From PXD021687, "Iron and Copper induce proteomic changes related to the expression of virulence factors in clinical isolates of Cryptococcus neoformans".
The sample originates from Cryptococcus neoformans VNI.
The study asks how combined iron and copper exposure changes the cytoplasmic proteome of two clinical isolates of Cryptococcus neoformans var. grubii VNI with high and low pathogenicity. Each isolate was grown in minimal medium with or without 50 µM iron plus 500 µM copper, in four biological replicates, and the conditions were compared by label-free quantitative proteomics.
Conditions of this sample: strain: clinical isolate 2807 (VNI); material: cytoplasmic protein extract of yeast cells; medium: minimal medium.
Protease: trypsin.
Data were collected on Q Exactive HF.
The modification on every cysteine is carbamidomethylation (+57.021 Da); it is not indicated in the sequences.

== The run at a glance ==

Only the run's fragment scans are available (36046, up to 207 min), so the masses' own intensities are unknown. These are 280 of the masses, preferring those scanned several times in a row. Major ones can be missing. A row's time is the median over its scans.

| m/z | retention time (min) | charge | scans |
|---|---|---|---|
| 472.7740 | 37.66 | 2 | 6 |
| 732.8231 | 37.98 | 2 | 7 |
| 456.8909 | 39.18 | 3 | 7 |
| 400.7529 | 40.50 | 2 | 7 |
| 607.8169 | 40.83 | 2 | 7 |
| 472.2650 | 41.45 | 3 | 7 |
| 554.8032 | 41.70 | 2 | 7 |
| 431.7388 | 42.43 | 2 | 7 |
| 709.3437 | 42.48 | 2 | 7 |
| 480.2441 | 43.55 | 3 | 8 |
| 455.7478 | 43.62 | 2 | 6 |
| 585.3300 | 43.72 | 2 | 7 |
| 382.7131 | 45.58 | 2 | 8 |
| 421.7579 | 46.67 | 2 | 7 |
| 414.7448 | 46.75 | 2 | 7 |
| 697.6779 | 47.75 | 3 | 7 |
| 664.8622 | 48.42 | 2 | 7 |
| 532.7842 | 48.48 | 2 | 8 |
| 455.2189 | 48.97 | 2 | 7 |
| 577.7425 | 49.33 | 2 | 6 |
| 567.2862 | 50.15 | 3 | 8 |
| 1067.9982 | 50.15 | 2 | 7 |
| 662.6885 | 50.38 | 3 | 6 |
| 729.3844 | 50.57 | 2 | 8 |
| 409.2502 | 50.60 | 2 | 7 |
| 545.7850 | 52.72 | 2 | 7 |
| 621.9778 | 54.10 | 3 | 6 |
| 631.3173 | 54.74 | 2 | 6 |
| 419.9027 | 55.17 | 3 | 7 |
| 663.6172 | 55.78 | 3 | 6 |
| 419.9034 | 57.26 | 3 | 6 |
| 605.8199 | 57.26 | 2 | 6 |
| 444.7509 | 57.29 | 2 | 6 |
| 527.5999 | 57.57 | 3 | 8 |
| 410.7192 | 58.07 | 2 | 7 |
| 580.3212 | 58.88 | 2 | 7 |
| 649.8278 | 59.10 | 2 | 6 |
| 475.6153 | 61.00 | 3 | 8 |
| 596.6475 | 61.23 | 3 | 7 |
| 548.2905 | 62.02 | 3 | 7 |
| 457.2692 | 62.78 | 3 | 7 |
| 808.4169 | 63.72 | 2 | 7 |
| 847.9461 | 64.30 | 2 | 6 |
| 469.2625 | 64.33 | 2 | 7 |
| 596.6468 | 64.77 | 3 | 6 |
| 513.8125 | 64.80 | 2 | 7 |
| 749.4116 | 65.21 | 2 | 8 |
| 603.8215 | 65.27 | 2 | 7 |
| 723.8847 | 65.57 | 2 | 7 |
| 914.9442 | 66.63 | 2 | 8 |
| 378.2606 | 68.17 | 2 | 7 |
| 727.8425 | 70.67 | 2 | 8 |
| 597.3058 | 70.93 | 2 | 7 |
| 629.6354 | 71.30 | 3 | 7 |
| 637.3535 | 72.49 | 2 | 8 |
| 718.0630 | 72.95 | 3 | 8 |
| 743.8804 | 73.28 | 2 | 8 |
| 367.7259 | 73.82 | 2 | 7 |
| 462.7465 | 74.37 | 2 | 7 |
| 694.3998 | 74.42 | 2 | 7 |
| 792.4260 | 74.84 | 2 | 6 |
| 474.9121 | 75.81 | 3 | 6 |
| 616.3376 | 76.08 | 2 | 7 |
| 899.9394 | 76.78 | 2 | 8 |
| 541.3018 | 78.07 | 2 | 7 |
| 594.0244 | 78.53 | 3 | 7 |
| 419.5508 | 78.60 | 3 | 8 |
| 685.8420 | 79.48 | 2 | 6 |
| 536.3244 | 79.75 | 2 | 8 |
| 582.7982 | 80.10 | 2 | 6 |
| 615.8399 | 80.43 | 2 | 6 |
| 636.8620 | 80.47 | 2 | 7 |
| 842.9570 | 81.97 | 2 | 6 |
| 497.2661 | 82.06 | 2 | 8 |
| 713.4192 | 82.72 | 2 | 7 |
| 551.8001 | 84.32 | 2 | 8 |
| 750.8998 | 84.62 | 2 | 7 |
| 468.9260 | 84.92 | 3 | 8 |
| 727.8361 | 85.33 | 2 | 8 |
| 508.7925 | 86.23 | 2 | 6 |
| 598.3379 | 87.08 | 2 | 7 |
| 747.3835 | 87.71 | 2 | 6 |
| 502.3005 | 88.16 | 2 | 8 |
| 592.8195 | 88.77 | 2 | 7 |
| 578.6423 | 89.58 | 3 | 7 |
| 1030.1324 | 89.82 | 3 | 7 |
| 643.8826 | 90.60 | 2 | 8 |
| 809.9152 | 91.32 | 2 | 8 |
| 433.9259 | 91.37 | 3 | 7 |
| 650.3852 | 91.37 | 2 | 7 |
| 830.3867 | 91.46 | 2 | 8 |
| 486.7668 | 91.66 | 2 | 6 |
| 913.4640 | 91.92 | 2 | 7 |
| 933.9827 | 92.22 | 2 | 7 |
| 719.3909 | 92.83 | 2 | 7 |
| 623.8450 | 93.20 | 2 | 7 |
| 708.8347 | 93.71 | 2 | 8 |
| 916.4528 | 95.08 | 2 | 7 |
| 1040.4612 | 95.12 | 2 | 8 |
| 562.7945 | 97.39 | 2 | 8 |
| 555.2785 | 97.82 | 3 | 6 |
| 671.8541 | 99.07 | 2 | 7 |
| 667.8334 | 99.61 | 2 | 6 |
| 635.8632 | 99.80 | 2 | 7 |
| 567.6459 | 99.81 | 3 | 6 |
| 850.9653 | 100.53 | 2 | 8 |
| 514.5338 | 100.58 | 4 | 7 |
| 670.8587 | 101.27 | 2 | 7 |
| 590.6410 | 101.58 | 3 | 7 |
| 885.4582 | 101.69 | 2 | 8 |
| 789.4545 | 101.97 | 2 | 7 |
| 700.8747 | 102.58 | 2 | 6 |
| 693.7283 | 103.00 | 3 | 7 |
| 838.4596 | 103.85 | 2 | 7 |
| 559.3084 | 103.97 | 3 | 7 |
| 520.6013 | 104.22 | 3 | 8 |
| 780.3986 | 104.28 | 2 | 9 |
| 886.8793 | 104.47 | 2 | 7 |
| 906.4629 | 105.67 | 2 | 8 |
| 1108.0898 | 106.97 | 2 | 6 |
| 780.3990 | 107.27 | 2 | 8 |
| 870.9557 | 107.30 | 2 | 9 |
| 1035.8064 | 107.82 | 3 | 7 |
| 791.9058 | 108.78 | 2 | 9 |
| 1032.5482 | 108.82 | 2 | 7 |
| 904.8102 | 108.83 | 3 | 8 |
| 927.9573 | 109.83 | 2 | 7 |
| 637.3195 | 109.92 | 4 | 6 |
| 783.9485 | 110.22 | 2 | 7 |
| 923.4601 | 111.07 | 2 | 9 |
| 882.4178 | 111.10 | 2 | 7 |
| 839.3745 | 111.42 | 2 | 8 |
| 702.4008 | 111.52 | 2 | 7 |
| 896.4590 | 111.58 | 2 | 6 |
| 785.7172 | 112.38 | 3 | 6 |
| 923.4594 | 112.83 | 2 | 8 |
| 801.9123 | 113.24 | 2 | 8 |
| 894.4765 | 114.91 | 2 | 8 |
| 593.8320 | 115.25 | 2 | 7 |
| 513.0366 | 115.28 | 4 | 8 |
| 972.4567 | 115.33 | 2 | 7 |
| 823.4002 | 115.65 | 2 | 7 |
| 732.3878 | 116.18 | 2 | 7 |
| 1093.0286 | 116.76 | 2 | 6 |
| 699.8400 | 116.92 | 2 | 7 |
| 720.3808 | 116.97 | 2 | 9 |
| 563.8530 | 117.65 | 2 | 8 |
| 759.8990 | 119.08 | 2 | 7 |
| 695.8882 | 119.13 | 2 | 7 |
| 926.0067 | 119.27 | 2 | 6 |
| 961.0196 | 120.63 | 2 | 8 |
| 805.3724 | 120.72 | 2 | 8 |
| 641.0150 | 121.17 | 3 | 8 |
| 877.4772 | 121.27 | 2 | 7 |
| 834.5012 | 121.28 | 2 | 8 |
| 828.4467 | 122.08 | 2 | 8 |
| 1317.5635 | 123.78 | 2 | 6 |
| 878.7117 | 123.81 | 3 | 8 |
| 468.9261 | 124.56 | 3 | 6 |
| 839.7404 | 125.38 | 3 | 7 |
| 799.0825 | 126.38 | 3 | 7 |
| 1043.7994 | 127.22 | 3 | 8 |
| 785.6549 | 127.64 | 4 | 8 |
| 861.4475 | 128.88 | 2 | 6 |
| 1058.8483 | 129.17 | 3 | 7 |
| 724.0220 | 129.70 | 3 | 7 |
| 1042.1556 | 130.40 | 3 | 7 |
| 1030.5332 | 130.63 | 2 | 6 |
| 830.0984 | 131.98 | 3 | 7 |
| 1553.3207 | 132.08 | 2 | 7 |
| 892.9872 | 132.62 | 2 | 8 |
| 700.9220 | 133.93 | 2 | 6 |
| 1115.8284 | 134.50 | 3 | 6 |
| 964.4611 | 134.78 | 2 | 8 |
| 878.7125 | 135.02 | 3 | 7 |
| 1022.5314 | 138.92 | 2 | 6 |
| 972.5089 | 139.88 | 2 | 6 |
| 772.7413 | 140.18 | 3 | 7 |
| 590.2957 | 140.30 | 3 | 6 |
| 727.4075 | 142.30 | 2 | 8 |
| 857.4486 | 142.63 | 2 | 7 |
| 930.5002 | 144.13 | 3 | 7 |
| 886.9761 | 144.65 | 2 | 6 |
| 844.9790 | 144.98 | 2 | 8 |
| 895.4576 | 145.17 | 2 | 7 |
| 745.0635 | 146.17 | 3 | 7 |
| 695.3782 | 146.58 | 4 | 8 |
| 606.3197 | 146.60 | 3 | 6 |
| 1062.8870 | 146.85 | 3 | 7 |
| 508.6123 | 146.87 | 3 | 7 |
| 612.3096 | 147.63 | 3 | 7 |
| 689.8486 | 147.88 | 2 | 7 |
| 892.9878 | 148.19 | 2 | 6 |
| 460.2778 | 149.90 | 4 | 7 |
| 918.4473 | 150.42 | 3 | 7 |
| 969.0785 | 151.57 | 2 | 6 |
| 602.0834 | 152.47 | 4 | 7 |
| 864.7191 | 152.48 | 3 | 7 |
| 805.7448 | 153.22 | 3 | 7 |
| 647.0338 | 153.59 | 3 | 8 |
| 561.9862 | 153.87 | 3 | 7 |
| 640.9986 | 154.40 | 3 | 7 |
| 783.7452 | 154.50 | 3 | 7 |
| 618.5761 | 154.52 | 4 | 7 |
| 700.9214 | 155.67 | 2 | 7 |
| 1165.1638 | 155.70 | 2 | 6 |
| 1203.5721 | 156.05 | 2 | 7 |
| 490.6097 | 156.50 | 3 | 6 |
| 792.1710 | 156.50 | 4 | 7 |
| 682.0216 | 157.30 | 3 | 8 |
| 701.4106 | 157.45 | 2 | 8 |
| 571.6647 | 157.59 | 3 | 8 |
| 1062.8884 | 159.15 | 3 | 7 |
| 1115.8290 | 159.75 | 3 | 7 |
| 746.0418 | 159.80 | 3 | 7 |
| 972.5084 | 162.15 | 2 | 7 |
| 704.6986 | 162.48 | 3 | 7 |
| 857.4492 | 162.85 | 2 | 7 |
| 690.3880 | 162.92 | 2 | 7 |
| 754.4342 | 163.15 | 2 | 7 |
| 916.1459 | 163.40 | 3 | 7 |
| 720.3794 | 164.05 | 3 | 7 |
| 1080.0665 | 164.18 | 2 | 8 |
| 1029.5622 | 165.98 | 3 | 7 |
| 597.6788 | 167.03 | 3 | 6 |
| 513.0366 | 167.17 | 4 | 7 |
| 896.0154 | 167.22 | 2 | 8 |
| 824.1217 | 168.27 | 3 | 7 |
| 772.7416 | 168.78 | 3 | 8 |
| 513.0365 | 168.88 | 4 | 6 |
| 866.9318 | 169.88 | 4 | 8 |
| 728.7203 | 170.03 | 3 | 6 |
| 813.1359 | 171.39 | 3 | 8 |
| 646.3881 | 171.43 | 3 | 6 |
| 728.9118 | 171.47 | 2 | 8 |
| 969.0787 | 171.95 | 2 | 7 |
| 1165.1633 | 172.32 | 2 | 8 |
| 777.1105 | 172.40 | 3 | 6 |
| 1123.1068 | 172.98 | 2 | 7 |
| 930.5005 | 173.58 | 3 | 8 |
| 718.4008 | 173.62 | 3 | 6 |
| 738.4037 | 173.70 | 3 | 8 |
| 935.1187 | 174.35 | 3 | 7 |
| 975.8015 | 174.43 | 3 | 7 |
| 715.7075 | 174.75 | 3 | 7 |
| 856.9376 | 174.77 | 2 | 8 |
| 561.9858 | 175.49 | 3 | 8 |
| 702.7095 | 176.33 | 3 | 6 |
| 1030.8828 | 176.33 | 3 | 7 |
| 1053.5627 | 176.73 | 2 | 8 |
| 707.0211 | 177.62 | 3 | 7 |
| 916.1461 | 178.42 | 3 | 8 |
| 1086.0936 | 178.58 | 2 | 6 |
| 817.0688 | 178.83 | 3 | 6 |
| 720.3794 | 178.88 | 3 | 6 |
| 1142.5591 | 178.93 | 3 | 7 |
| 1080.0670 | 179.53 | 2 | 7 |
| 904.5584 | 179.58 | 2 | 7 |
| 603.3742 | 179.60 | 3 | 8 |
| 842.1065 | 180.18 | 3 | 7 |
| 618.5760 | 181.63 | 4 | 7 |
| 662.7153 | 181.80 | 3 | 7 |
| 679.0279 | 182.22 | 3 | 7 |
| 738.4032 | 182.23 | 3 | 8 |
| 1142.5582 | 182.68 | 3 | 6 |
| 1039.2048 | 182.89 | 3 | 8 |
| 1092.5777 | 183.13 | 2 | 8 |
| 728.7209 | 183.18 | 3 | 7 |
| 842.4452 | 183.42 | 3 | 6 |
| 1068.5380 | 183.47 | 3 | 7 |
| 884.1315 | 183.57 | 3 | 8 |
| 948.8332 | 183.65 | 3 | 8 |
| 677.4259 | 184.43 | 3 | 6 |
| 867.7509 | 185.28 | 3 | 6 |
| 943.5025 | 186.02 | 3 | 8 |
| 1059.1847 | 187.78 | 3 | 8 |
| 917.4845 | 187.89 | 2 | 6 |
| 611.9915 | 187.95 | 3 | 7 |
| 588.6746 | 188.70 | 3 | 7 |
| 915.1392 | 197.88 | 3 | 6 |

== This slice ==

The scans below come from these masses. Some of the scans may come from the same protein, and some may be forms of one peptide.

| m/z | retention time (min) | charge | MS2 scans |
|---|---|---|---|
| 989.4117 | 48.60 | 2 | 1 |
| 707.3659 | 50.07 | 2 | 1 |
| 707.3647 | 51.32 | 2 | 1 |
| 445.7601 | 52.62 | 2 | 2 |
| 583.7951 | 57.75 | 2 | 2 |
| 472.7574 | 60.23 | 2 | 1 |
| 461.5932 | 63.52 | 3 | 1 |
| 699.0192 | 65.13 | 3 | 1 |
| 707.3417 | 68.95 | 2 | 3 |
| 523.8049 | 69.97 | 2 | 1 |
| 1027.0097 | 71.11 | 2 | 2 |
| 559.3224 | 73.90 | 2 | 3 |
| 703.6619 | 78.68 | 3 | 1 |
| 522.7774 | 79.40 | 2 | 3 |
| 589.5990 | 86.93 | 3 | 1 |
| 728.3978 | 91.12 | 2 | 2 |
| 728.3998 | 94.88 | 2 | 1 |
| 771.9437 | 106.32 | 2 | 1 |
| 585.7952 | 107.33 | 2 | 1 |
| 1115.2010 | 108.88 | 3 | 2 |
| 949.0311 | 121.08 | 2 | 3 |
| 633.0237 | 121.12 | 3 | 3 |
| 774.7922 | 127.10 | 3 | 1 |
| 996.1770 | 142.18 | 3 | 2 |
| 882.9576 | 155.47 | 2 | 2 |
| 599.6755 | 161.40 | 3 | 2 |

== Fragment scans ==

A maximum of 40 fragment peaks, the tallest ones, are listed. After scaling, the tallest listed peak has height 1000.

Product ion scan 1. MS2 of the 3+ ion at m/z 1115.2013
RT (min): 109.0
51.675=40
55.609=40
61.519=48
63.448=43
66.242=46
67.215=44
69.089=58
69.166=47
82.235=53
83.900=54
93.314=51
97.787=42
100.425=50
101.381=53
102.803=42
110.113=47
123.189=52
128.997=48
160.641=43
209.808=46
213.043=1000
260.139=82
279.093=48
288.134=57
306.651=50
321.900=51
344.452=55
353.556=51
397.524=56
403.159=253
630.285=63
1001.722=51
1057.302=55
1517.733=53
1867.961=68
Match: TWDINPGSGSVILHGTNFALDAGTGSDNNEGVK
Confidence in the match: possible
Alternatives: none found
Protein: Ricin B lectin domain-containing protein (CNAG_00588, J9VF55), if the peptide is right
Interpreted peaks: 260.139 a2; 288.134 b2; 403.159 b3; 630.285 b5; 1517.733 b15-NH3

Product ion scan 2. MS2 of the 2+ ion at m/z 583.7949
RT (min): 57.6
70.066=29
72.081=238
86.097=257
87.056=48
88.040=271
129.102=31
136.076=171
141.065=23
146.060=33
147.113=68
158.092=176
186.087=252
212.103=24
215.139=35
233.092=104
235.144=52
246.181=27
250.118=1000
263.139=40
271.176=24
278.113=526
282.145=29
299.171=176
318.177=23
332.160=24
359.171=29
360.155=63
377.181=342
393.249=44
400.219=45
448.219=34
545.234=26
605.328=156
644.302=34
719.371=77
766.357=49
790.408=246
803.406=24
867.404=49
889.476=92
Match: NYVANPDFVK
Confidence in the match: confident
Alternatives: none found
Protein: Xenobiotic reductase (CNAG_01112, J9VR03)
Interpreted peaks: 70.066 immonium P; 72.081 immonium V; 87.056 a1; 88.040 immonium D; 129.102 y1-H2O; 136.076 immonium Y; 147.113 y1; 212.103 NP internal; 235.144 YV-CO internal; 246.181 y2; 250.118 a2; 263.139 YV internal; 278.113 b2; 359.171 b3-H2O; 360.155 b3-NH3; 377.181 b3; 393.249 y3; 448.219 b4; 545.234 b5-NH3; 605.328 y5; 719.371 y6; 790.408 y7; 889.476 y8
Likely co-fragmented peptide: NALTGLM[+15.9949]MGGGK, 2+, precursor 583.29. Ions: 186.087 b2; 299.171 b3; 318.177 y4; 400.219 b4; 766.357 y8; 867.404 y9

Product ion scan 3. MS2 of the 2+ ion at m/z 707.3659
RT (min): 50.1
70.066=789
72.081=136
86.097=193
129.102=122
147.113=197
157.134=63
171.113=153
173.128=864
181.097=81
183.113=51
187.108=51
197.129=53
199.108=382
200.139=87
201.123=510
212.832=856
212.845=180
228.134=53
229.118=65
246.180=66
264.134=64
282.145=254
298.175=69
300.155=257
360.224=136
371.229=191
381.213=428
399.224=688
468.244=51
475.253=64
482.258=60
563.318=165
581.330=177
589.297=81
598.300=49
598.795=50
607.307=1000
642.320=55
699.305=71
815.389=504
Match: SIPTTVPNEDNVK
Confidence in the match: confident
Alternatives: none found
Protein: Xenobiotic reductase (CNAG_01112, J9VR03)
Interpreted peaks: 70.066 immonium P; 72.081 immonium V; 86.097 immonium L/I; 129.102 y1-H2O; 147.113 y1; 171.113 PT-CO internal; 173.128 a2; 181.097 PT-H2O internal; 183.113 b2-H2O; 197.129 VP internal; 199.108 PT internal; 201.123 b2; 246.180 y2; 282.145 PTT-H2O internal; 298.175 b3; 300.155 PTT internal; 360.224 y3; 371.229 a4; 381.213 b4-H2O; 399.224 b4; 475.253 y4; 482.258 b5-H2O; 581.330 b6-H2O; 598.300 y11-H2O++; 598.795 y11-NH3++; 607.307 y11++; 815.389 y7

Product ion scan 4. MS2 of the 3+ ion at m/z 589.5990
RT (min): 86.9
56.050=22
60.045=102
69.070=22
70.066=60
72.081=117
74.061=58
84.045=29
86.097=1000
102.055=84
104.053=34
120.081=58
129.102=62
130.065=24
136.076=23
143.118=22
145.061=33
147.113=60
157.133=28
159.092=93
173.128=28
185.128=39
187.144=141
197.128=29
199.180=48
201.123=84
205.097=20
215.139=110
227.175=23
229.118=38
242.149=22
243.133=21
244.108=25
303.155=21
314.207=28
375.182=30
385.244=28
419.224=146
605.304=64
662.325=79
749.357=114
Match: unknown

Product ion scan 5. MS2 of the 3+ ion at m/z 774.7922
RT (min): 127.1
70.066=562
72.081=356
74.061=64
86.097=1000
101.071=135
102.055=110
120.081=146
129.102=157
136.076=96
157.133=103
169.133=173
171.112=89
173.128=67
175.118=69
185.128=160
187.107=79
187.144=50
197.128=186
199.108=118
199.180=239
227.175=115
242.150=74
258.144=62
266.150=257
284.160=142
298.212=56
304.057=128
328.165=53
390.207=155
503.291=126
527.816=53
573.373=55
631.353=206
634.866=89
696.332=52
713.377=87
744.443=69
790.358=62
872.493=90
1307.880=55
Match: LAIKFPALAEPVSLGALQLNTR
Confidence in the match: probable
Alternatives: none found
Protein: Xenobiotic reductase (CNAG_01112, J9VR03)
Interpreted peaks: 70.066 immonium P; 72.081 immonium V; 74.061 immonium T; 86.097 immonium L/I; 101.071 immonium Q; 102.055 immonium E; 120.081 immonium F; 157.133 a2; 169.133 PV-CO internal; 171.112 LG internal; 175.118 y1; 185.128 b2; 187.107 VS internal; 197.128 PV internal; 242.150 LQ internal; 258.144 SLG internal; 266.150 PVS-H2O internal; 284.160 PVS internal; 298.212 b3; 390.207 y3; 503.291 y4; 527.816 b10++; 573.373 b5; 631.353 y5; 634.866 y12++; 744.443 y6; 872.493 y8

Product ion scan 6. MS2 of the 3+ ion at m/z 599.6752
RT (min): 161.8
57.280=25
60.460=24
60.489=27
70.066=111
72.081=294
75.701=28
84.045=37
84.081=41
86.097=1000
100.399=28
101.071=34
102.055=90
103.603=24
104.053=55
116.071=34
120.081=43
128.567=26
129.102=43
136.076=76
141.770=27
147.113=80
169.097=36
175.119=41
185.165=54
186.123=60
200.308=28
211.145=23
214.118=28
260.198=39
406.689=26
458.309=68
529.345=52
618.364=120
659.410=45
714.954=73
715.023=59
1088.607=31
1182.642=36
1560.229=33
Match: unassigned

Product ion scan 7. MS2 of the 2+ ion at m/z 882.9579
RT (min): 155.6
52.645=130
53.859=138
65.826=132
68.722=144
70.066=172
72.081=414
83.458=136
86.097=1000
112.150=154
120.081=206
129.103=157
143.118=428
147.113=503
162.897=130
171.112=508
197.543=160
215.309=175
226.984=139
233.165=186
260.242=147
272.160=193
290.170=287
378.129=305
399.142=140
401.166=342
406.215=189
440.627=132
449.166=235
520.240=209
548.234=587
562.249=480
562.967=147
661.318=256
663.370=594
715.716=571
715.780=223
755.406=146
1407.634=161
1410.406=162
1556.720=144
Match: not identified

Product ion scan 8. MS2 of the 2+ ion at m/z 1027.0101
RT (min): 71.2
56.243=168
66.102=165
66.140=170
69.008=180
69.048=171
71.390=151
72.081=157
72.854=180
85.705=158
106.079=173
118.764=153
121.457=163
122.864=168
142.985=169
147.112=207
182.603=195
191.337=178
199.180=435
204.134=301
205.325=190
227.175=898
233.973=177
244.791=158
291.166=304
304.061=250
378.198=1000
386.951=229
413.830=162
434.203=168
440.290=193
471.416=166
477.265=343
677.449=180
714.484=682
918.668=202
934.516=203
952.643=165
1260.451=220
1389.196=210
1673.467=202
Match: LIVNGNYTAESGEEVVSSGK
Confidence in the match: probable
Alternatives: none found
Protein: Xenobiotic reductase (CNAG_01112, J9VR03)
Interpreted peaks: 72.081 immonium V; 147.112 y1; 199.180 a2; 204.134 y2; 227.175 b2; 291.166 y3; 378.198 y4; 440.290 b4; 477.265 y5

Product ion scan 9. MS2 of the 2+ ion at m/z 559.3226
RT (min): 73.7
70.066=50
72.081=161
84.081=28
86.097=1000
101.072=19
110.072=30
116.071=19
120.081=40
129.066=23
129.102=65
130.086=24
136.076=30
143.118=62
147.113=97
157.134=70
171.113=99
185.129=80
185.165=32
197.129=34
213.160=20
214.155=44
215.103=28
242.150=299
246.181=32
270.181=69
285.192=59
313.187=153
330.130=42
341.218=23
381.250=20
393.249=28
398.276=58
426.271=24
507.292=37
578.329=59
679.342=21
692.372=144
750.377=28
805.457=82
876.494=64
Match: not identified

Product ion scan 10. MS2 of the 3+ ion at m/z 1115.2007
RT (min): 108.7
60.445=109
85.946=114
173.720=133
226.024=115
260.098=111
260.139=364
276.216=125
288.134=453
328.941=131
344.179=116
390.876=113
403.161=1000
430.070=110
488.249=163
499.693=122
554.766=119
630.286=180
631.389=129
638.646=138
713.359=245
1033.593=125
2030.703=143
Match: TWDINPGSGSVILHGTNFALDAGTGSDNNEGVK
Confidence in the match: possible
Alternatives: none found
Protein: Ricin B lectin domain-containing protein (CNAG_00588, J9VF55), if the peptide is right
Interpreted peaks: 260.139 a2; 288.134 b2; 403.161 b3; 630.286 b5

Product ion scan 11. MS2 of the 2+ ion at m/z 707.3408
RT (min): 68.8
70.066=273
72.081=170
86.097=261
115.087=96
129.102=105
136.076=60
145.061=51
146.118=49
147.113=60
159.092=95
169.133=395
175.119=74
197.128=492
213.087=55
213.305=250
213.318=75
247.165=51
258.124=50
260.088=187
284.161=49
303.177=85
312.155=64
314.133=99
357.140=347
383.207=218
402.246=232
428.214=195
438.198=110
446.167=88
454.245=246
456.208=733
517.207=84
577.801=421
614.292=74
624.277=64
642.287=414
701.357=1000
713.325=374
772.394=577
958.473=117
Match: SGDPVWAPSDVGAR
Confidence in the match: confident
Alternatives: none found
Protein: Xenobiotic reductase (CNAG_01112, J9VR03)
Interpreted peaks: 70.066 immonium P; 72.081 immonium V; 145.061 b2; 159.092 immonium W; 169.133 PV-CO internal; 175.119 y1; 197.128 PV internal; 213.087 DP internal; 258.124 WA internal; 260.088 b3; 303.177 y3; 312.155 DPV internal; 357.140 b4; 383.207 PVW internal; 402.246 y4; 428.214 a5; 438.198 b5-H2O; 454.245 PVWA internal; 456.208 b5; 577.801 y11++; 614.292 a6; 624.277 b6-H2O; 642.287 b6; 701.357 y7; 713.325 b7; 772.394 y8; 958.473 y9

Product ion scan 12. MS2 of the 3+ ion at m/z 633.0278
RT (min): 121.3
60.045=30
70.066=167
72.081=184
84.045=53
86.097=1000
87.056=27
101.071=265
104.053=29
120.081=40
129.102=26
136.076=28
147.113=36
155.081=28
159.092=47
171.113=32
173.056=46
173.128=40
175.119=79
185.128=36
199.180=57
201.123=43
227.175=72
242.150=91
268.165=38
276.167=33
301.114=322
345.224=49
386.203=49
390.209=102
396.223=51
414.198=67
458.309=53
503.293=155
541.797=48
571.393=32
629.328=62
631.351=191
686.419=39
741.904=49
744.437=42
Compared with scan 5, the neutral mass is about 425.29 Da lighter. Recurring here: that scan's y1, y3, y4, y5 and y6.
Match: FPALAEPVSLGALQLNTR
Confidence in the match: probable
Alternatives: none found
Protein: Xenobiotic reductase (CNAG_01112, J9VR03)
Interpreted peaks: 60.045 immonium S; 70.066 immonium P; 72.081 immonium V; 84.045 immonium E-H2O; 86.097 immonium L/I; 87.056 immonium N; 101.071 immonium Q; 120.081 immonium F; 171.113 LG internal; 173.128 SL-CO internal; 175.119 y1; 185.128 AL internal; 201.123 SL internal; 242.150 LQ internal; 276.167 y2; 390.209 y3; 503.293 y4; 629.328 b6; 631.351 y5; 744.437 y6
Likely co-fragmented peptide: GDQIPGLQVNGMDILAVR, 3+, precursor 632.67. Ions: 173.056 b2; 301.114 b3; 345.224 y3; 414.198 b4; 458.309 y4; 571.393 y5; 686.419 y6

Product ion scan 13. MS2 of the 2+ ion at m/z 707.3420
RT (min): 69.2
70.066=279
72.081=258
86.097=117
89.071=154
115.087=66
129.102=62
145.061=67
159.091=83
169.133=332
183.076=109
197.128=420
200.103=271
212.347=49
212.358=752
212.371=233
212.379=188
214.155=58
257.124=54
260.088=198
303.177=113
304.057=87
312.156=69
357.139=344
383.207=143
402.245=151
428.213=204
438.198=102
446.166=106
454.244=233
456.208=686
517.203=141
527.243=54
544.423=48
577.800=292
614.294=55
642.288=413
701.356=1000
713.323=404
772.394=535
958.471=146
Same precursor as scan 11 and at about the same time. Recurring here: scan 11's b6, b7, y3, y4, y7, y8, y9 and y11++.
Match: SGDPVWAPSDVGAR
Confidence in the match: confident
Alternatives: none found
Protein: Xenobiotic reductase (CNAG_01112, J9VR03)
Interpreted peaks: 70.066 immonium P; 72.081 immonium V; 145.061 b2; 159.091 immonium W; 169.133 PV-CO internal; 197.128 PV internal; 260.088 b3; 303.177 y3; 312.156 DPV internal; 357.139 b4; 383.207 PVW internal; 402.245 y4; 428.213 a5; 438.198 b5-H2O; 454.244 PVWA internal; 456.208 b5; 527.243 PSDVGA internal; 577.800 y11++; 614.294 a6; 642.288 b6; 701.356 y7; 713.323 b7; 772.394 y8; 958.471 y9

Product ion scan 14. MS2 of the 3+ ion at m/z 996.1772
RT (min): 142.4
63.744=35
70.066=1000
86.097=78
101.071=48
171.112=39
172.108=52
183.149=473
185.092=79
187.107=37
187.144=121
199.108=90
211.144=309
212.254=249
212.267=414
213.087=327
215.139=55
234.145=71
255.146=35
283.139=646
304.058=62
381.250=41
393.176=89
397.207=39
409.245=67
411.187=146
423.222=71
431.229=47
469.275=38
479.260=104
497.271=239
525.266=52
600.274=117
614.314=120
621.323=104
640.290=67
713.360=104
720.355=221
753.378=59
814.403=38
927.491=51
Match: TLPGQPGYIPDPTPIPDPTYILDQYSK
Confidence in the match: probable
Alternatives: none found
Protein: Xenobiotic reductase (CNAG_01112, J9VR03)
Interpreted peaks: 70.066 immonium P; 86.097 immonium L/I; 101.071 immonium Q; 187.144 a2; 199.108 y3++; 215.139 b2; 234.145 y2; 283.139 PGQ internal; 397.207 y3; 409.245 PTPI internal; 411.187 PDPT internal; 423.222 IPDP internal; 431.229 PGYI internal; 469.275 a5; 479.260 b5-H2O; 497.271 b5; 525.266 y4; 600.274 PGQPGY internal; 614.314 y10++; 621.323 PDPTPI internal; 640.290 y5; 720.355 y12++; 753.378 y6; 814.403 b8; 927.491 b9

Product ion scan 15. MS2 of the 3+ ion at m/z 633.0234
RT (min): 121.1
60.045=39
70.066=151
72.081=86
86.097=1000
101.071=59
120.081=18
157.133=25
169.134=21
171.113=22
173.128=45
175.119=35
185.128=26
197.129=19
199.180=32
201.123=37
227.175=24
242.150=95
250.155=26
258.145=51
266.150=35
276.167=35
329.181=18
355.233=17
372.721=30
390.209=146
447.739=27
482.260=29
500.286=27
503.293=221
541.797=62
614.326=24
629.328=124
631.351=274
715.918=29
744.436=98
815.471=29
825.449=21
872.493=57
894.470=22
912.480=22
The same precursor as scan 12 and at about the same time. Recurring here: scan 12's b6, y1, y2, y3, y4, y5 and y6.
Match: FPALAEPVSLGALQLNTR
Confidence in the match: confident
Alternatives: none found
Protein: Xenobiotic reductase (CNAG_01112, J9VR03)
Interpreted peaks: 60.045 immonium S; 70.066 immonium P; 72.081 immonium V; 86.097 immonium L/I; 101.071 immonium Q; 120.081 immonium F; 157.133 AL-CO internal; 169.134 PV-CO internal; 171.113 LG internal; 173.128 SL-CO internal; 175.119 y1; 185.128 AL internal; 197.129 PV internal; 201.123 SL internal; 242.150 LQ internal; 258.145 SLG internal; 276.167 y2; 329.181 LNT internal; 355.233 LQL internal; 372.721 y6++; 390.209 y3; 482.260 PALAE internal; 500.286 b5; 503.293 y4; 614.326 y5-NH3; 629.328 b6; 631.351 y5; 744.436 y6; 815.471 y7; 825.449 b8; 872.493 y8; 894.470 b9-H2O; 912.480 b9

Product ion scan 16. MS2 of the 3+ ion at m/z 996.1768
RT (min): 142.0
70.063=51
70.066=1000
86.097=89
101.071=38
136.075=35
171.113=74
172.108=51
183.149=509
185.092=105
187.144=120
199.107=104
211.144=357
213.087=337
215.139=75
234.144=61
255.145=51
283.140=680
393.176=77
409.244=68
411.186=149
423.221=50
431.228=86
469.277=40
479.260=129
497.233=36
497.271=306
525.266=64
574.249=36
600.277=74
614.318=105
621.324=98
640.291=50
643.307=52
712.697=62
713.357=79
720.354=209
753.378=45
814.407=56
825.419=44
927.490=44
The same precursor as scan 14 and at about the same time. Recurring here: that scan's b9, y2, y3++, y4, y5, y6, y10++ and y12++.
Match: TLPGQPGYIPDPTPIPDPTYILDQYSK
Confidence in the match: probable
Alternatives: none found
Protein: Xenobiotic reductase (CNAG_01112, J9VR03)
Interpreted peaks: 70.066 immonium P; 86.097 immonium L/I; 101.071 immonium Q; 136.075 immonium Y; 183.149 LP-CO internal; 185.092 PD-CO internal; 187.144 a2; 199.107 y3++; 211.144 LP internal; 213.087 PD internal; 215.139 b2; 234.144 y2; 283.140 PGQ internal; 409.244 PTPI internal; 411.186 PDPT internal; 423.221 IPDP internal; 431.228 PGYI internal; 469.277 a5; 479.260 b5-H2O; 497.271 b5; 525.266 y4; 574.249 PDPTY internal; 600.277 PGQPGY internal; 614.318 y10++; 621.324 PDPTPI internal; 640.291 y5; 643.307 PGYIPD internal; 720.354 y12++; 753.378 y6; 814.407 b8; 825.419 y14++; 927.490 b9

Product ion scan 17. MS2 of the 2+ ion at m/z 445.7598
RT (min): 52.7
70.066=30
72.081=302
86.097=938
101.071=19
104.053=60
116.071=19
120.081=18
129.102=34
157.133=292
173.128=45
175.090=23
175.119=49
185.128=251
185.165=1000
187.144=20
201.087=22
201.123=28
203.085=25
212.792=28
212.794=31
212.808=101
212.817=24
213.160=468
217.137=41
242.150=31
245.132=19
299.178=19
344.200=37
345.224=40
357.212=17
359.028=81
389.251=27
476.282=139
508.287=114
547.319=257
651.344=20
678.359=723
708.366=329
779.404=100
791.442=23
Match: VIMASLTR
Confidence in the match: confident
Alternatives: none found
Protein: Xenobiotic reductase (CNAG_01112, J9VR03)
Interpreted peaks: 72.081 immonium V; 86.097 immonium L/I; 104.053 immonium M; 173.128 SL-CO internal; 175.090 MA-CO internal; 175.119 y1; 185.165 a2; 201.123 SL internal; 203.085 MA internal; 213.160 b2; 217.137 IM-CO internal; 245.132 IM internal; 344.200 b3; 389.251 y3; 476.282 y4; 547.319 y5; 678.359 y6; 791.442 y7

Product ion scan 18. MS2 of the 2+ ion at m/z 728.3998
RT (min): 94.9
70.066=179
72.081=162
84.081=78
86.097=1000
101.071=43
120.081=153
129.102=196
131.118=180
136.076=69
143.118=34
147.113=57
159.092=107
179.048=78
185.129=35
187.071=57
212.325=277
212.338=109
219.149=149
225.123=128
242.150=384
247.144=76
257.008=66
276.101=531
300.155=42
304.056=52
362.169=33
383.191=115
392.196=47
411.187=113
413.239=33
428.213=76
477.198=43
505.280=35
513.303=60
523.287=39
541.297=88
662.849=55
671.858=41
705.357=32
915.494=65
Match: IQEGLPLAEINMK
Confidence in the match: confident
Alternatives: none found
Protein: Xenobiotic reductase (CNAG_01112, J9VR03)
Interpreted peaks: 70.066 immonium P; 84.081 immonium K-NH3; 86.097 immonium L/I; 101.071 immonium Q; 129.102 y1-H2O; 147.113 y1; 185.129 LA internal; 187.071 EG internal; 225.123 b2-NH3; 242.150 b2; 300.155 EGL internal; 392.196 y3; 411.187 b4-NH3; 428.213 b4; 505.280 y4; 513.303 a5; 523.287 b5-H2O; 541.297 b5; 662.849 y12-H2O++; 671.858 y12++; 705.357 y6; 915.494 y8

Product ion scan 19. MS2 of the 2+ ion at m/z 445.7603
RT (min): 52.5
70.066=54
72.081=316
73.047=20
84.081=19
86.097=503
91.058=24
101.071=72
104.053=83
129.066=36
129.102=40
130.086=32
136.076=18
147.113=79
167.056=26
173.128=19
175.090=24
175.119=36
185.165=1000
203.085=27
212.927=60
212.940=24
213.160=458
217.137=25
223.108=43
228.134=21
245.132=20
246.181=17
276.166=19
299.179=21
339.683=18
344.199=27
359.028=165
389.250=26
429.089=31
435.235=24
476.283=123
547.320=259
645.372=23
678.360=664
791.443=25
Same precursor as scan 17 and at about the same time. The peaks in common include that scan's b2, b3, y1, y3, y4, y5, y6 and y7.
Match: VIMASLTR
Confidence in the match: confident
Alternatives: none found
Protein: Xenobiotic reductase (CNAG_01112, J9VR03)
Interpreted peaks: 72.081 immonium V; 86.097 immonium L/I; 104.053 immonium M; 175.090 MA-CO internal; 175.119 y1; 185.165 a2; 203.085 MA internal; 213.160 b2; 217.137 IM-CO internal; 245.132 IM internal; 276.166 y2; 339.683 y6++; 344.199 b3; 389.250 y3; 476.283 y4; 547.320 y5; 678.360 y6; 791.443 y7

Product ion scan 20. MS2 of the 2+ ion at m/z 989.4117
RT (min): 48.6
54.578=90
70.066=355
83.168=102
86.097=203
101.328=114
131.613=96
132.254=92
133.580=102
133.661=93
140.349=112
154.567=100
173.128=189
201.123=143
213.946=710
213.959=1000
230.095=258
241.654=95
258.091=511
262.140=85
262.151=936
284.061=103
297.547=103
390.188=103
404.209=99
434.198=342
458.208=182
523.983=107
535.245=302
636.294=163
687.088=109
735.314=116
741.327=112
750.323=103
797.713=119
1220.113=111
Match: ISPCGGYNDTYNTTGDSR
Confidence in the match: probable
Alternatives: none found
Protein: Xenobiotic reductase (CNAG_01112, J9VR03)
Interpreted peaks: 70.066 immonium P; 86.097 immonium L/I; 173.128 a2; 201.123 b2; 230.095 PC-CO internal; 258.091 PC internal; 262.151 y2; 434.198 y4; 458.208 b4; 535.245 y5; 636.294 y6; 735.314 b7

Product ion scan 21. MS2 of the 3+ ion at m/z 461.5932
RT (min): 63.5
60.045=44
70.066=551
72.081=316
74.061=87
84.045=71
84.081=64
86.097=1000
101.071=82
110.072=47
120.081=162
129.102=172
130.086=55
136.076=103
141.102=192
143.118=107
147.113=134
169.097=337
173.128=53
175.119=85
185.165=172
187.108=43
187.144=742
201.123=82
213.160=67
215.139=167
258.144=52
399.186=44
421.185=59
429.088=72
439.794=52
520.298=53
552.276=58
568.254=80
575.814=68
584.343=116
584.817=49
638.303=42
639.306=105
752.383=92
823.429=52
Match: TIESSIVQHLQK
Confidence in the match: probable
Alternatives: none found
Protein: Cytoplasmic protein (CNAG_02943, J9VMC0)
Interpreted peaks: 60.045 immonium S; 72.081 immonium V; 74.061 y1++; 84.045 immonium E-H2O; 84.081 immonium K-NH3; 86.097 immonium L/I; 101.071 immonium Q; 110.072 immonium H; 129.102 y1-H2O; 130.086 y1-NH3; 147.113 y1; 173.128 SI-CO internal; 185.165 IV-CO internal; 187.144 a2; 201.123 SI internal; 213.160 IV internal; 215.139 b2; 258.144 y2-NH3; 520.298 y9++; 575.814 y10-H2O++; 584.817 y10++

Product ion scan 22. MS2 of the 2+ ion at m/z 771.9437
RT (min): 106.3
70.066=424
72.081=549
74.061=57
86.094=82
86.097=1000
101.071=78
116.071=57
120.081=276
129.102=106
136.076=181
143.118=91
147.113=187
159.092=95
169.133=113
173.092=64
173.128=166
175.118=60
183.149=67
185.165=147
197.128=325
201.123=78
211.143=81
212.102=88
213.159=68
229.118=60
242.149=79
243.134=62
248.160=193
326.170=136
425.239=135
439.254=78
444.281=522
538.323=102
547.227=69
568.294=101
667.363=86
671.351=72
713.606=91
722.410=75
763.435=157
Match: VPLDLEIGYVPVTK
Confidence in the match: confident
Alternatives: none found
Protein: DNA-directed RNA polymerase subunit beta (CNAG_06611, J9VN76)
Interpreted peaks: 70.066 immonium P; 72.081 immonium V; 74.061 immonium T; 86.097 immonium L/I; 129.102 y1-H2O; 136.076 immonium Y; 147.113 y1; 169.133 a2; 173.128 VT-CO internal; 183.149 PL-CO internal; 197.128 b2; 201.123 VT internal; 211.143 PL internal; 229.118 LD internal; 243.134 LE internal; 248.160 y2; 326.170 PLD internal; 425.239 b4; 439.254 PLDL internal; 444.281 y4; 538.323 b5; 568.294 PLDLE internal; 667.363 b6; 722.410 y13++; 763.435 y7

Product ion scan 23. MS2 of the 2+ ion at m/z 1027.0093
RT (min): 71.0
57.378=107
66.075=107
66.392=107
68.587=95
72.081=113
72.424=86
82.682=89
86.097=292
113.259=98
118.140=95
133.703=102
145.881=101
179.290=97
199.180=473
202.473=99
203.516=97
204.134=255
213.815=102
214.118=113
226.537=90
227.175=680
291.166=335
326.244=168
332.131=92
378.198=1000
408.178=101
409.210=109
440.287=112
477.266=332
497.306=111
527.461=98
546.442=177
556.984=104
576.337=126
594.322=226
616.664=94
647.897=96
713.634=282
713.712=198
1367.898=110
The same precursor as scan 8 and at about the same time. Shared peaks include scan 8's b2, b4, y2, y3, y4 and y5.
Match: LIVNGNYTAESGEEVVSSGK
Confidence in the match: probable
Alternatives: none found
Protein: Xenobiotic reductase (CNAG_01112, J9VR03)
Interpreted peaks: 72.081 immonium V; 86.097 immonium L/I; 199.180 a2; 204.134 y2; 214.118 VN internal; 227.175 b2; 291.166 y3; 326.244 b3; 378.198 y4; 440.287 b4; 477.266 y5; 497.306 b5; 576.337 y6; 594.322 b6-NH3

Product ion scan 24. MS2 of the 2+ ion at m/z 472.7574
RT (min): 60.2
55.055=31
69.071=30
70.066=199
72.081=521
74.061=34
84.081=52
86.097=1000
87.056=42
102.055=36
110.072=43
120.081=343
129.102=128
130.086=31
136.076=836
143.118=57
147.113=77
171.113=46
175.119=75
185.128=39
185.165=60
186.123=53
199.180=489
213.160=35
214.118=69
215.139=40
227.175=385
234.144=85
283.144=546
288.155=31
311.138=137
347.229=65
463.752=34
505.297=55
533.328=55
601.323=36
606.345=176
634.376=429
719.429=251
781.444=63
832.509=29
Match: YFTSVLSK
Confidence in the match: confident
Alternatives: none found
Protein: DNA-directed RNA polymerase subunit beta (CNAG_06611, J9VN76)
Interpreted peaks: 72.081 immonium V; 74.061 immonium T; 84.081 immonium K-NH3; 86.097 immonium L/I; 120.081 immonium F; 129.102 y1-H2O; 130.086 y1-NH3; 136.076 immonium Y; 147.113 y1; 185.165 VL-CO internal; 213.160 VL internal; 215.139 y4-NH3++; 234.144 y2; 283.144 a2; 288.155 TSV internal; 311.138 b2; 347.229 y3; 463.752 prec-H2O++; 533.328 y5; 634.376 y6; 781.444 y7
Likely co-fragmented peptide: ILITGTSLK, 2+, precursor 473.30. Ions: 227.175 b2; 505.297 y5; 606.345 y6; 719.429 y7; 832.509 y8

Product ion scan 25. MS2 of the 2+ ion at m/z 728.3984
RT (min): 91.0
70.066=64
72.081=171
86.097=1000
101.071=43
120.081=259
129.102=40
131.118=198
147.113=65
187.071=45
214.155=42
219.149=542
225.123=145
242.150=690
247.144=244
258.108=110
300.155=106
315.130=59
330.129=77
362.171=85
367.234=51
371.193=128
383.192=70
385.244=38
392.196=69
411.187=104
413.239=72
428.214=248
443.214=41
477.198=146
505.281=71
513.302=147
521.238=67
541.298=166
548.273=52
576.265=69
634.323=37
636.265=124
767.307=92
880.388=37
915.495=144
Same precursor as scan 18, but 4 min earlier. Shared peaks include scan 18's b2, b4, b5, y1, y3, y4 and y8.
Match: IQEGLPLAEINMK
Confidence in the match: confident
Alternatives: none found
Protein: Xenobiotic reductase (CNAG_01112, J9VR03)
Interpreted peaks: 70.066 immonium P; 86.097 immonium L/I; 101.071 immonium Q; 129.102 y1-H2O; 147.113 y1; 187.071 EG internal; 214.155 a2; 225.123 b2-NH3; 242.150 b2; 258.108 QE internal; 300.155 EGL internal; 315.130 QEG internal; 371.193 b3; 392.196 y3; 411.187 b4-NH3; 428.214 b4; 505.281 y4; 513.302 a5; 541.298 b5; 634.323 y5; 915.495 y8

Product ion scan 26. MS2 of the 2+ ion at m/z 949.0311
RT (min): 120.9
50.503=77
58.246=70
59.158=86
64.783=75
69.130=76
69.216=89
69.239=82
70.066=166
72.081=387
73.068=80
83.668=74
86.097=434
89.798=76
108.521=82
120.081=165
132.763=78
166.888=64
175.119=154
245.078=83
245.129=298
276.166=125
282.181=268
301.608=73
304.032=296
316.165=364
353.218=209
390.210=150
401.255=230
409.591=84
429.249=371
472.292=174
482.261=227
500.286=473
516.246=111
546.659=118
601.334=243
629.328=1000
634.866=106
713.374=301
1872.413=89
The same neutral mass as scan 15, at another charge and at about the same time. Recurring here: scan 15's b5, b6, y1, y2 and y3.
Match: FPALAEPVSLGALQLNTR
Confidence in the match: probable
Alternatives: none found
Protein: Xenobiotic reductase (CNAG_01112, J9VR03)
Interpreted peaks: 70.066 immonium P; 72.081 immonium V; 86.097 immonium L/I; 120.081 immonium F; 175.119 y1; 245.129 b2; 276.166 y2; 282.181 PAL internal; 316.165 b3; 353.218 PALA internal; 390.210 y3; 401.255 a4; 429.249 b4; 472.292 a5; 482.261 PALAE internal; 500.286 b5; 601.334 a6; 629.328 b6; 634.866 y12++

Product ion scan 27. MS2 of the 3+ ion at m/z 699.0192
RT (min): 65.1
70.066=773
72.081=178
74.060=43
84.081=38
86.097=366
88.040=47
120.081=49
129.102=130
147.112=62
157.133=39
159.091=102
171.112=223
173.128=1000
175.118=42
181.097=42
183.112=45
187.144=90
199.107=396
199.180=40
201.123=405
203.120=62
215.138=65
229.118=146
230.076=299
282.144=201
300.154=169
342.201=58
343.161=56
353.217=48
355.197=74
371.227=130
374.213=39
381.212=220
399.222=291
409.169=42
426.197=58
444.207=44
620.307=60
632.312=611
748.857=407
Match: SIPTTVPNEDNVKYYAQR
Confidence in the match: probable
Alternatives: none found
Protein: Xenobiotic reductase (CNAG_01112, J9VR03)
Interpreted peaks: 70.066 immonium P; 72.081 immonium V; 74.060 immonium T; 84.081 immonium K-NH3; 86.097 immonium L/I; 88.040 immonium D; 171.112 PT-CO internal; 173.128 a2; 175.118 y1; 181.097 PT-H2O internal; 183.112 b2-H2O; 199.107 PT internal; 201.123 b2; 230.076 DN internal; 282.144 PTT-H2O internal; 300.154 PTT internal; 371.227 a4; 374.213 y3; 381.212 b4-H2O; 399.222 b4; 632.312 y16+++; 748.857 y12++

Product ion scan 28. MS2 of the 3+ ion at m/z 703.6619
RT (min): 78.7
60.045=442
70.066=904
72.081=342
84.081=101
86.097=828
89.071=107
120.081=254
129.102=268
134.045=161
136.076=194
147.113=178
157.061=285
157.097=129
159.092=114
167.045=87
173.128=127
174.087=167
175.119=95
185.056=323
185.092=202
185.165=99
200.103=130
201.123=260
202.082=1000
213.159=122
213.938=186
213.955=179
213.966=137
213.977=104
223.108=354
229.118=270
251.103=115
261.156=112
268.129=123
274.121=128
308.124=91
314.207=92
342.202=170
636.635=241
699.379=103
Match: SNPSTSICDYWVHTSINK
Confidence in the match: possible
Alternatives: none found
Protein: Polyadenylation factor subunit 2 (CNAG_01630, J9W183), if the peptide is right
Interpreted peaks: 60.045 a1; 70.066 immonium P; 72.081 immonium V; 84.081 immonium K-NH3; 86.097 immonium L/I; 129.102 y1-H2O; 136.076 immonium Y; 147.113 y1; 157.097 PS-CO internal; 159.092 immonium W; 173.128 SI-CO internal; 174.087 a2; 185.056 b2-NH3; 185.092 PS internal; 201.123 SI internal; 202.082 b2; 261.156 y2; 274.121 IC internal; 636.635 y16+++; 699.379 y6

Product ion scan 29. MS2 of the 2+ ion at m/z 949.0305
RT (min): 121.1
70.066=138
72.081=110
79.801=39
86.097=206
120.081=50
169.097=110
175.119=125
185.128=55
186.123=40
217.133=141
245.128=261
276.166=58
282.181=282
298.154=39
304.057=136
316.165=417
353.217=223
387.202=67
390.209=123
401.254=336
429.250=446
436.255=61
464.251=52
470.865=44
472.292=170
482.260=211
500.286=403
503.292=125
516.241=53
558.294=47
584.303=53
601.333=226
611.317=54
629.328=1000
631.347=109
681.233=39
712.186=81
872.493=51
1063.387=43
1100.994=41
The same precursor as scan 26 and at about the same time. The peaks in common include scan 26's b2, b3, b4, b5, b6, y1, y2 and y3.
Match: FPALAEPVSLGALQLNTR
Confidence in the match: confident
Alternatives: none found
Protein: Xenobiotic reductase (CNAG_01112, J9VR03)
Interpreted peaks: 70.066 immonium P; 72.081 immonium V; 86.097 immonium L/I; 120.081 immonium F; 169.097 PA internal; 175.119 y1; 185.128 AL internal; 217.133 a2; 245.128 b2; 276.166 y2; 282.181 PAL internal; 298.154 b3-H2O; 316.165 b3; 353.217 PALA internal; 390.209 y3; 401.254 a4; 429.250 b4; 472.292 a5; 482.260 PALAE internal; 500.286 b5; 503.292 y4; 601.333 a6; 611.317 b6-H2O; 629.328 b6; 631.347 y5; 872.493 y8

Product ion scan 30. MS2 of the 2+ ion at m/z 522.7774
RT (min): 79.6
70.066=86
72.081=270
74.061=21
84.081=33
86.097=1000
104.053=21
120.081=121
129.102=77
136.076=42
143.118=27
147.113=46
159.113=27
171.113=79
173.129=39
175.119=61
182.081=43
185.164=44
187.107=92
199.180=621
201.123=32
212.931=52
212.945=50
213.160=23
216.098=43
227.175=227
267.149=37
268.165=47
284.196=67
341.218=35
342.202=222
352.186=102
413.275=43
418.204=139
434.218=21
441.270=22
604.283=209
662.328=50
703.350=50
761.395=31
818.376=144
Match: LIDVWGADR
Confidence in the match: confident
Alternatives: none found
Protein: Xenobiotic reductase (CNAG_01112, J9VR03)
Interpreted peaks: 72.081 immonium V; 86.097 immonium L/I; 175.119 y1; 199.180 a2; 227.175 b2; 342.202 b3; 413.275 a4; 418.204 y4; 441.270 b4; 604.283 y5; 703.350 y6; 818.376 y7

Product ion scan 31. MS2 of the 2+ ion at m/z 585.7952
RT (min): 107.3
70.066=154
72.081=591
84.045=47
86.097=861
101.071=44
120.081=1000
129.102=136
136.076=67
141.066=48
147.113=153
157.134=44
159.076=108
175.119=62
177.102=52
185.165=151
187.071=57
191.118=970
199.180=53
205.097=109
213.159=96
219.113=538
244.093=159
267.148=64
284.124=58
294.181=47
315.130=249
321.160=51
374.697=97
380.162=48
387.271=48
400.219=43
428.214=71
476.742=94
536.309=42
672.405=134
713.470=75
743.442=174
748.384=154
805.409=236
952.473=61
Match: AFFGPDELFK
Confidence in the match: confident
Alternatives: none found
Protein: RING-type E3 ubiquitin transferase (CNAG_03527, J9VQJ7)
Interpreted peaks: 70.066 immonium P; 84.045 immonium E-H2O; 86.097 immonium L/I; 120.081 immonium F; 129.102 y1-H2O; 147.113 y1; 177.102 FG-CO internal; 191.118 a2; 205.097 FG internal; 219.113 b2; 294.181 y2; 374.697 y6++; 476.742 y8++; 536.309 y4; 748.384 y6; 805.409 y7; 952.473 y8

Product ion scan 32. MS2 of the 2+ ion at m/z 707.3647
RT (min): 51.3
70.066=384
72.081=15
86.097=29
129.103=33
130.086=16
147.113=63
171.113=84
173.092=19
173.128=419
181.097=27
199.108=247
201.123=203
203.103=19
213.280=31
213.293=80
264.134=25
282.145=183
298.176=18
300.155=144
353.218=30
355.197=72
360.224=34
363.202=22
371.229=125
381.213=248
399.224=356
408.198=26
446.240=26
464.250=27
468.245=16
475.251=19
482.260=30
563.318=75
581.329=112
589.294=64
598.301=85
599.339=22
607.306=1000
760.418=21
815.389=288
Same precursor as scan 3. The peaks in common include scan 3's b2, b3, b4, y1, y3, y4, y7 and y11++.
Match: SIPTTVPNEDNVK
Confidence in the match: confident
Alternatives: none found
Protein: Xenobiotic reductase (CNAG_01112, J9VR03)
Interpreted peaks: 70.066 immonium P; 72.081 immonium V; 86.097 immonium L/I; 129.103 y1-H2O; 130.086 y1-NH3; 147.113 y1; 171.113 PT-CO internal; 173.128 a2; 181.097 PT-H2O internal; 199.108 PT internal; 201.123 b2; 203.103 TT internal; 282.145 PTT-H2O internal; 298.176 b3; 300.155 PTT internal; 360.224 y3; 371.229 a4; 381.213 b4-H2O; 399.224 b4; 408.198 y7++; 475.251 y4; 482.260 b5-H2O; 581.329 b6-H2O; 598.301 y11-H2O++; 599.339 b6; 607.306 y11++; 815.389 y7

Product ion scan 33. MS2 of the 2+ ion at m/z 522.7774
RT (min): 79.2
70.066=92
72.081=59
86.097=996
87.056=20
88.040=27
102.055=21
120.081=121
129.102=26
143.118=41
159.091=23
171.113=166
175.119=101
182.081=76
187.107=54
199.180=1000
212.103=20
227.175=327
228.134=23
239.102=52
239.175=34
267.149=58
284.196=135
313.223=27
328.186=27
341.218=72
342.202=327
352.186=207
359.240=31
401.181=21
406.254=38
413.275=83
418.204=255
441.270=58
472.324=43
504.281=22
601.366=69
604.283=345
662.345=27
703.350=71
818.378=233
Same precursor as scan 30 and at about the same time. Shared peaks include scan 30's b2, b3, b4, y1, y4, y5, y6 and y7.
Match: LIDVWGADR
Confidence in the match: confident
Alternatives: none found
Protein: Xenobiotic reductase (CNAG_01112, J9VR03)
Interpreted peaks: 72.081 immonium V; 86.097 immonium L/I; 88.040 immonium D; 159.091 immonium W; 175.119 y1; 199.180 a2; 227.175 b2; 328.186 IDV internal; 342.202 b3; 401.181 y4-NH3; 413.275 a4; 418.204 y4; 441.270 b4; 604.283 y5; 703.350 y6; 818.378 y7

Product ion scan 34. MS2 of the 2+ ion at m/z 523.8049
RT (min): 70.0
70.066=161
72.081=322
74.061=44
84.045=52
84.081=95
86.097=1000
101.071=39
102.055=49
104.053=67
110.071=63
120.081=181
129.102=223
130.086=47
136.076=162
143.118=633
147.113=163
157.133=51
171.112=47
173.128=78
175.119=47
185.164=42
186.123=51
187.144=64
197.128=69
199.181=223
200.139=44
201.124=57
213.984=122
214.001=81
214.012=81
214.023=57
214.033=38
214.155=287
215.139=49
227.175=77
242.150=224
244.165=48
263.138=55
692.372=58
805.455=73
Match: not identified

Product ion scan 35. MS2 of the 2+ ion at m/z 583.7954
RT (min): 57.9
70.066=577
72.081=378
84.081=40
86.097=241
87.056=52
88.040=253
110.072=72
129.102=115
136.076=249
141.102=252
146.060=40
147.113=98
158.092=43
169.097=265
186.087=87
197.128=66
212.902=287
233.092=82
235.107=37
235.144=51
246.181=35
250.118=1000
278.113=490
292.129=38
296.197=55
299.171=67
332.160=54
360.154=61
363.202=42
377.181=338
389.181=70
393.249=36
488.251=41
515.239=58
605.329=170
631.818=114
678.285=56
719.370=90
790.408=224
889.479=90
The same precursor as scan 2 and at about the same time. Recurring here: that scan's b3, y1, y2, y3, y5, y6, y7 and y8.
Match: NYVANPDFVK
Confidence in the match: confident
Alternatives: none found
Protein: Xenobiotic reductase (CNAG_01112, J9VR03)
Interpreted peaks: 70.066 immonium P; 72.081 immonium V; 84.081 immonium K-NH3; 87.056 a1; 88.040 immonium D; 129.102 y1-H2O; 136.076 immonium Y; 147.113 y1; 158.092 AN-CO internal; 186.087 AN internal; 246.181 y2; 250.118 a2; 278.113 b2; 360.154 b3-NH3; 377.181 b3; 393.249 y3; 605.329 y5; 719.370 y6; 790.408 y7; 889.479 y8

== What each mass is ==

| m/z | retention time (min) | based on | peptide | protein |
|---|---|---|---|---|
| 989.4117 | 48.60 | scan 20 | ISPCGGYNDTYNTTGDSR | Xenobiotic reductase (J9VR03) |
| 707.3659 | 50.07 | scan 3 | SIPTTVPNEDNVK | Xenobiotic reductase (J9VR03) |
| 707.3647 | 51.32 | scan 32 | SIPTTVPNEDNVK | Xenobiotic reductase (J9VR03) |
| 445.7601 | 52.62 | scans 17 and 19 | VIMASLTR | Xenobiotic reductase (J9VR03) |
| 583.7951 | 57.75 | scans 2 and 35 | NYVANPDFVK | Xenobiotic reductase (J9VR03) |
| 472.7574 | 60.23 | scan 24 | YFTSVLSK | DNA-directed RNA polymerase subunit beta (J9VN76) |
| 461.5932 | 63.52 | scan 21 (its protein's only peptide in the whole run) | TIESSIVQHLQK | Cytoplasmic protein (J9VMC0) (rests on one peptide) |
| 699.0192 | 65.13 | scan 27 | SIPTTVPNEDNVKYYAQR | Xenobiotic reductase (J9VR03) |
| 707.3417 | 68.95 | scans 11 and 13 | SGDPVWAPSDVGAR | Xenobiotic reductase (J9VR03) |
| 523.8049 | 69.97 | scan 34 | unlabelled | - |
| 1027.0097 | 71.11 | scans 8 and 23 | LIVNGNYTAESGEEVVSSGK | Xenobiotic reductase (J9VR03) |
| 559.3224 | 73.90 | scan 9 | unlabelled | - |
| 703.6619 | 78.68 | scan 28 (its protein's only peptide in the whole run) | SNPSTSICDYWVHTSINK (uncertain) | Polyadenylation factor subunit 2 (J9W183), if the peptide is right (rests on one peptide) |
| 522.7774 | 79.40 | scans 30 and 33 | LIDVWGADR | Xenobiotic reductase (J9VR03) |
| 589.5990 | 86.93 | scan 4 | unlabelled | - |
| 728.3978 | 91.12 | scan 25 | IQEGLPLAEINMK | Xenobiotic reductase (J9VR03) |
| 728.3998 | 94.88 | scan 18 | IQEGLPLAEINMK | Xenobiotic reductase (J9VR03) |
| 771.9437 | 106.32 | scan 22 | VPLDLEIGYVPVTK | DNA-directed RNA polymerase subunit beta (J9VN76) |
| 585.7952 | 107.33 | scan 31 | AFFGPDELFK | RING-type E3 ubiquitin transferase (J9VQJ7) |
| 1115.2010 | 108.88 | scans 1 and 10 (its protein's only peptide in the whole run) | TWDINPGSGSVILHGTNFALDAGTGSDNNEGVK (uncertain) | Ricin B lectin domain-containing protein (J9VF55), if the peptide is right (rests on one peptide) |
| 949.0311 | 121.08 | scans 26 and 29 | FPALAEPVSLGALQLNTR | Xenobiotic reductase (J9VR03) |
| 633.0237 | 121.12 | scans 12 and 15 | FPALAEPVSLGALQLNTR | Xenobiotic reductase (J9VR03) |
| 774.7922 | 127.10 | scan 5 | LAIKFPALAEPVSLGALQLNTR | Xenobiotic reductase (J9VR03) |
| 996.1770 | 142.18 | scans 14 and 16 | TLPGQPGYIPDPTPIPDPTYILDQYSK | Xenobiotic reductase (J9VR03) |
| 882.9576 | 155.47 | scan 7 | unlabelled | - |
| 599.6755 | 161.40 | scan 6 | unlabelled | - |

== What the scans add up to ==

- Scans 2, 3, 5, 8, 11, 12, 13, 14, 15, 16, 17, 18, 19, 20, 23, 25, 26, 27, 29, 30, 32, 33 and 35: 12 peptides of Xenobiotic reductase (CNAG_01112, J9VR03). These scans cover residues 2-31, 34-51, 124-137, 143-169, 225-233, 238-255, 310-329, 338-347 and 349-361 of its 383 residues.
- Scans 22 and 24: 2 peptides of DNA-directed RNA polymerase subunit beta (CNAG_06611, J9VN76). These scans cover residues 448-455 and 622-635 of its 1193 residues.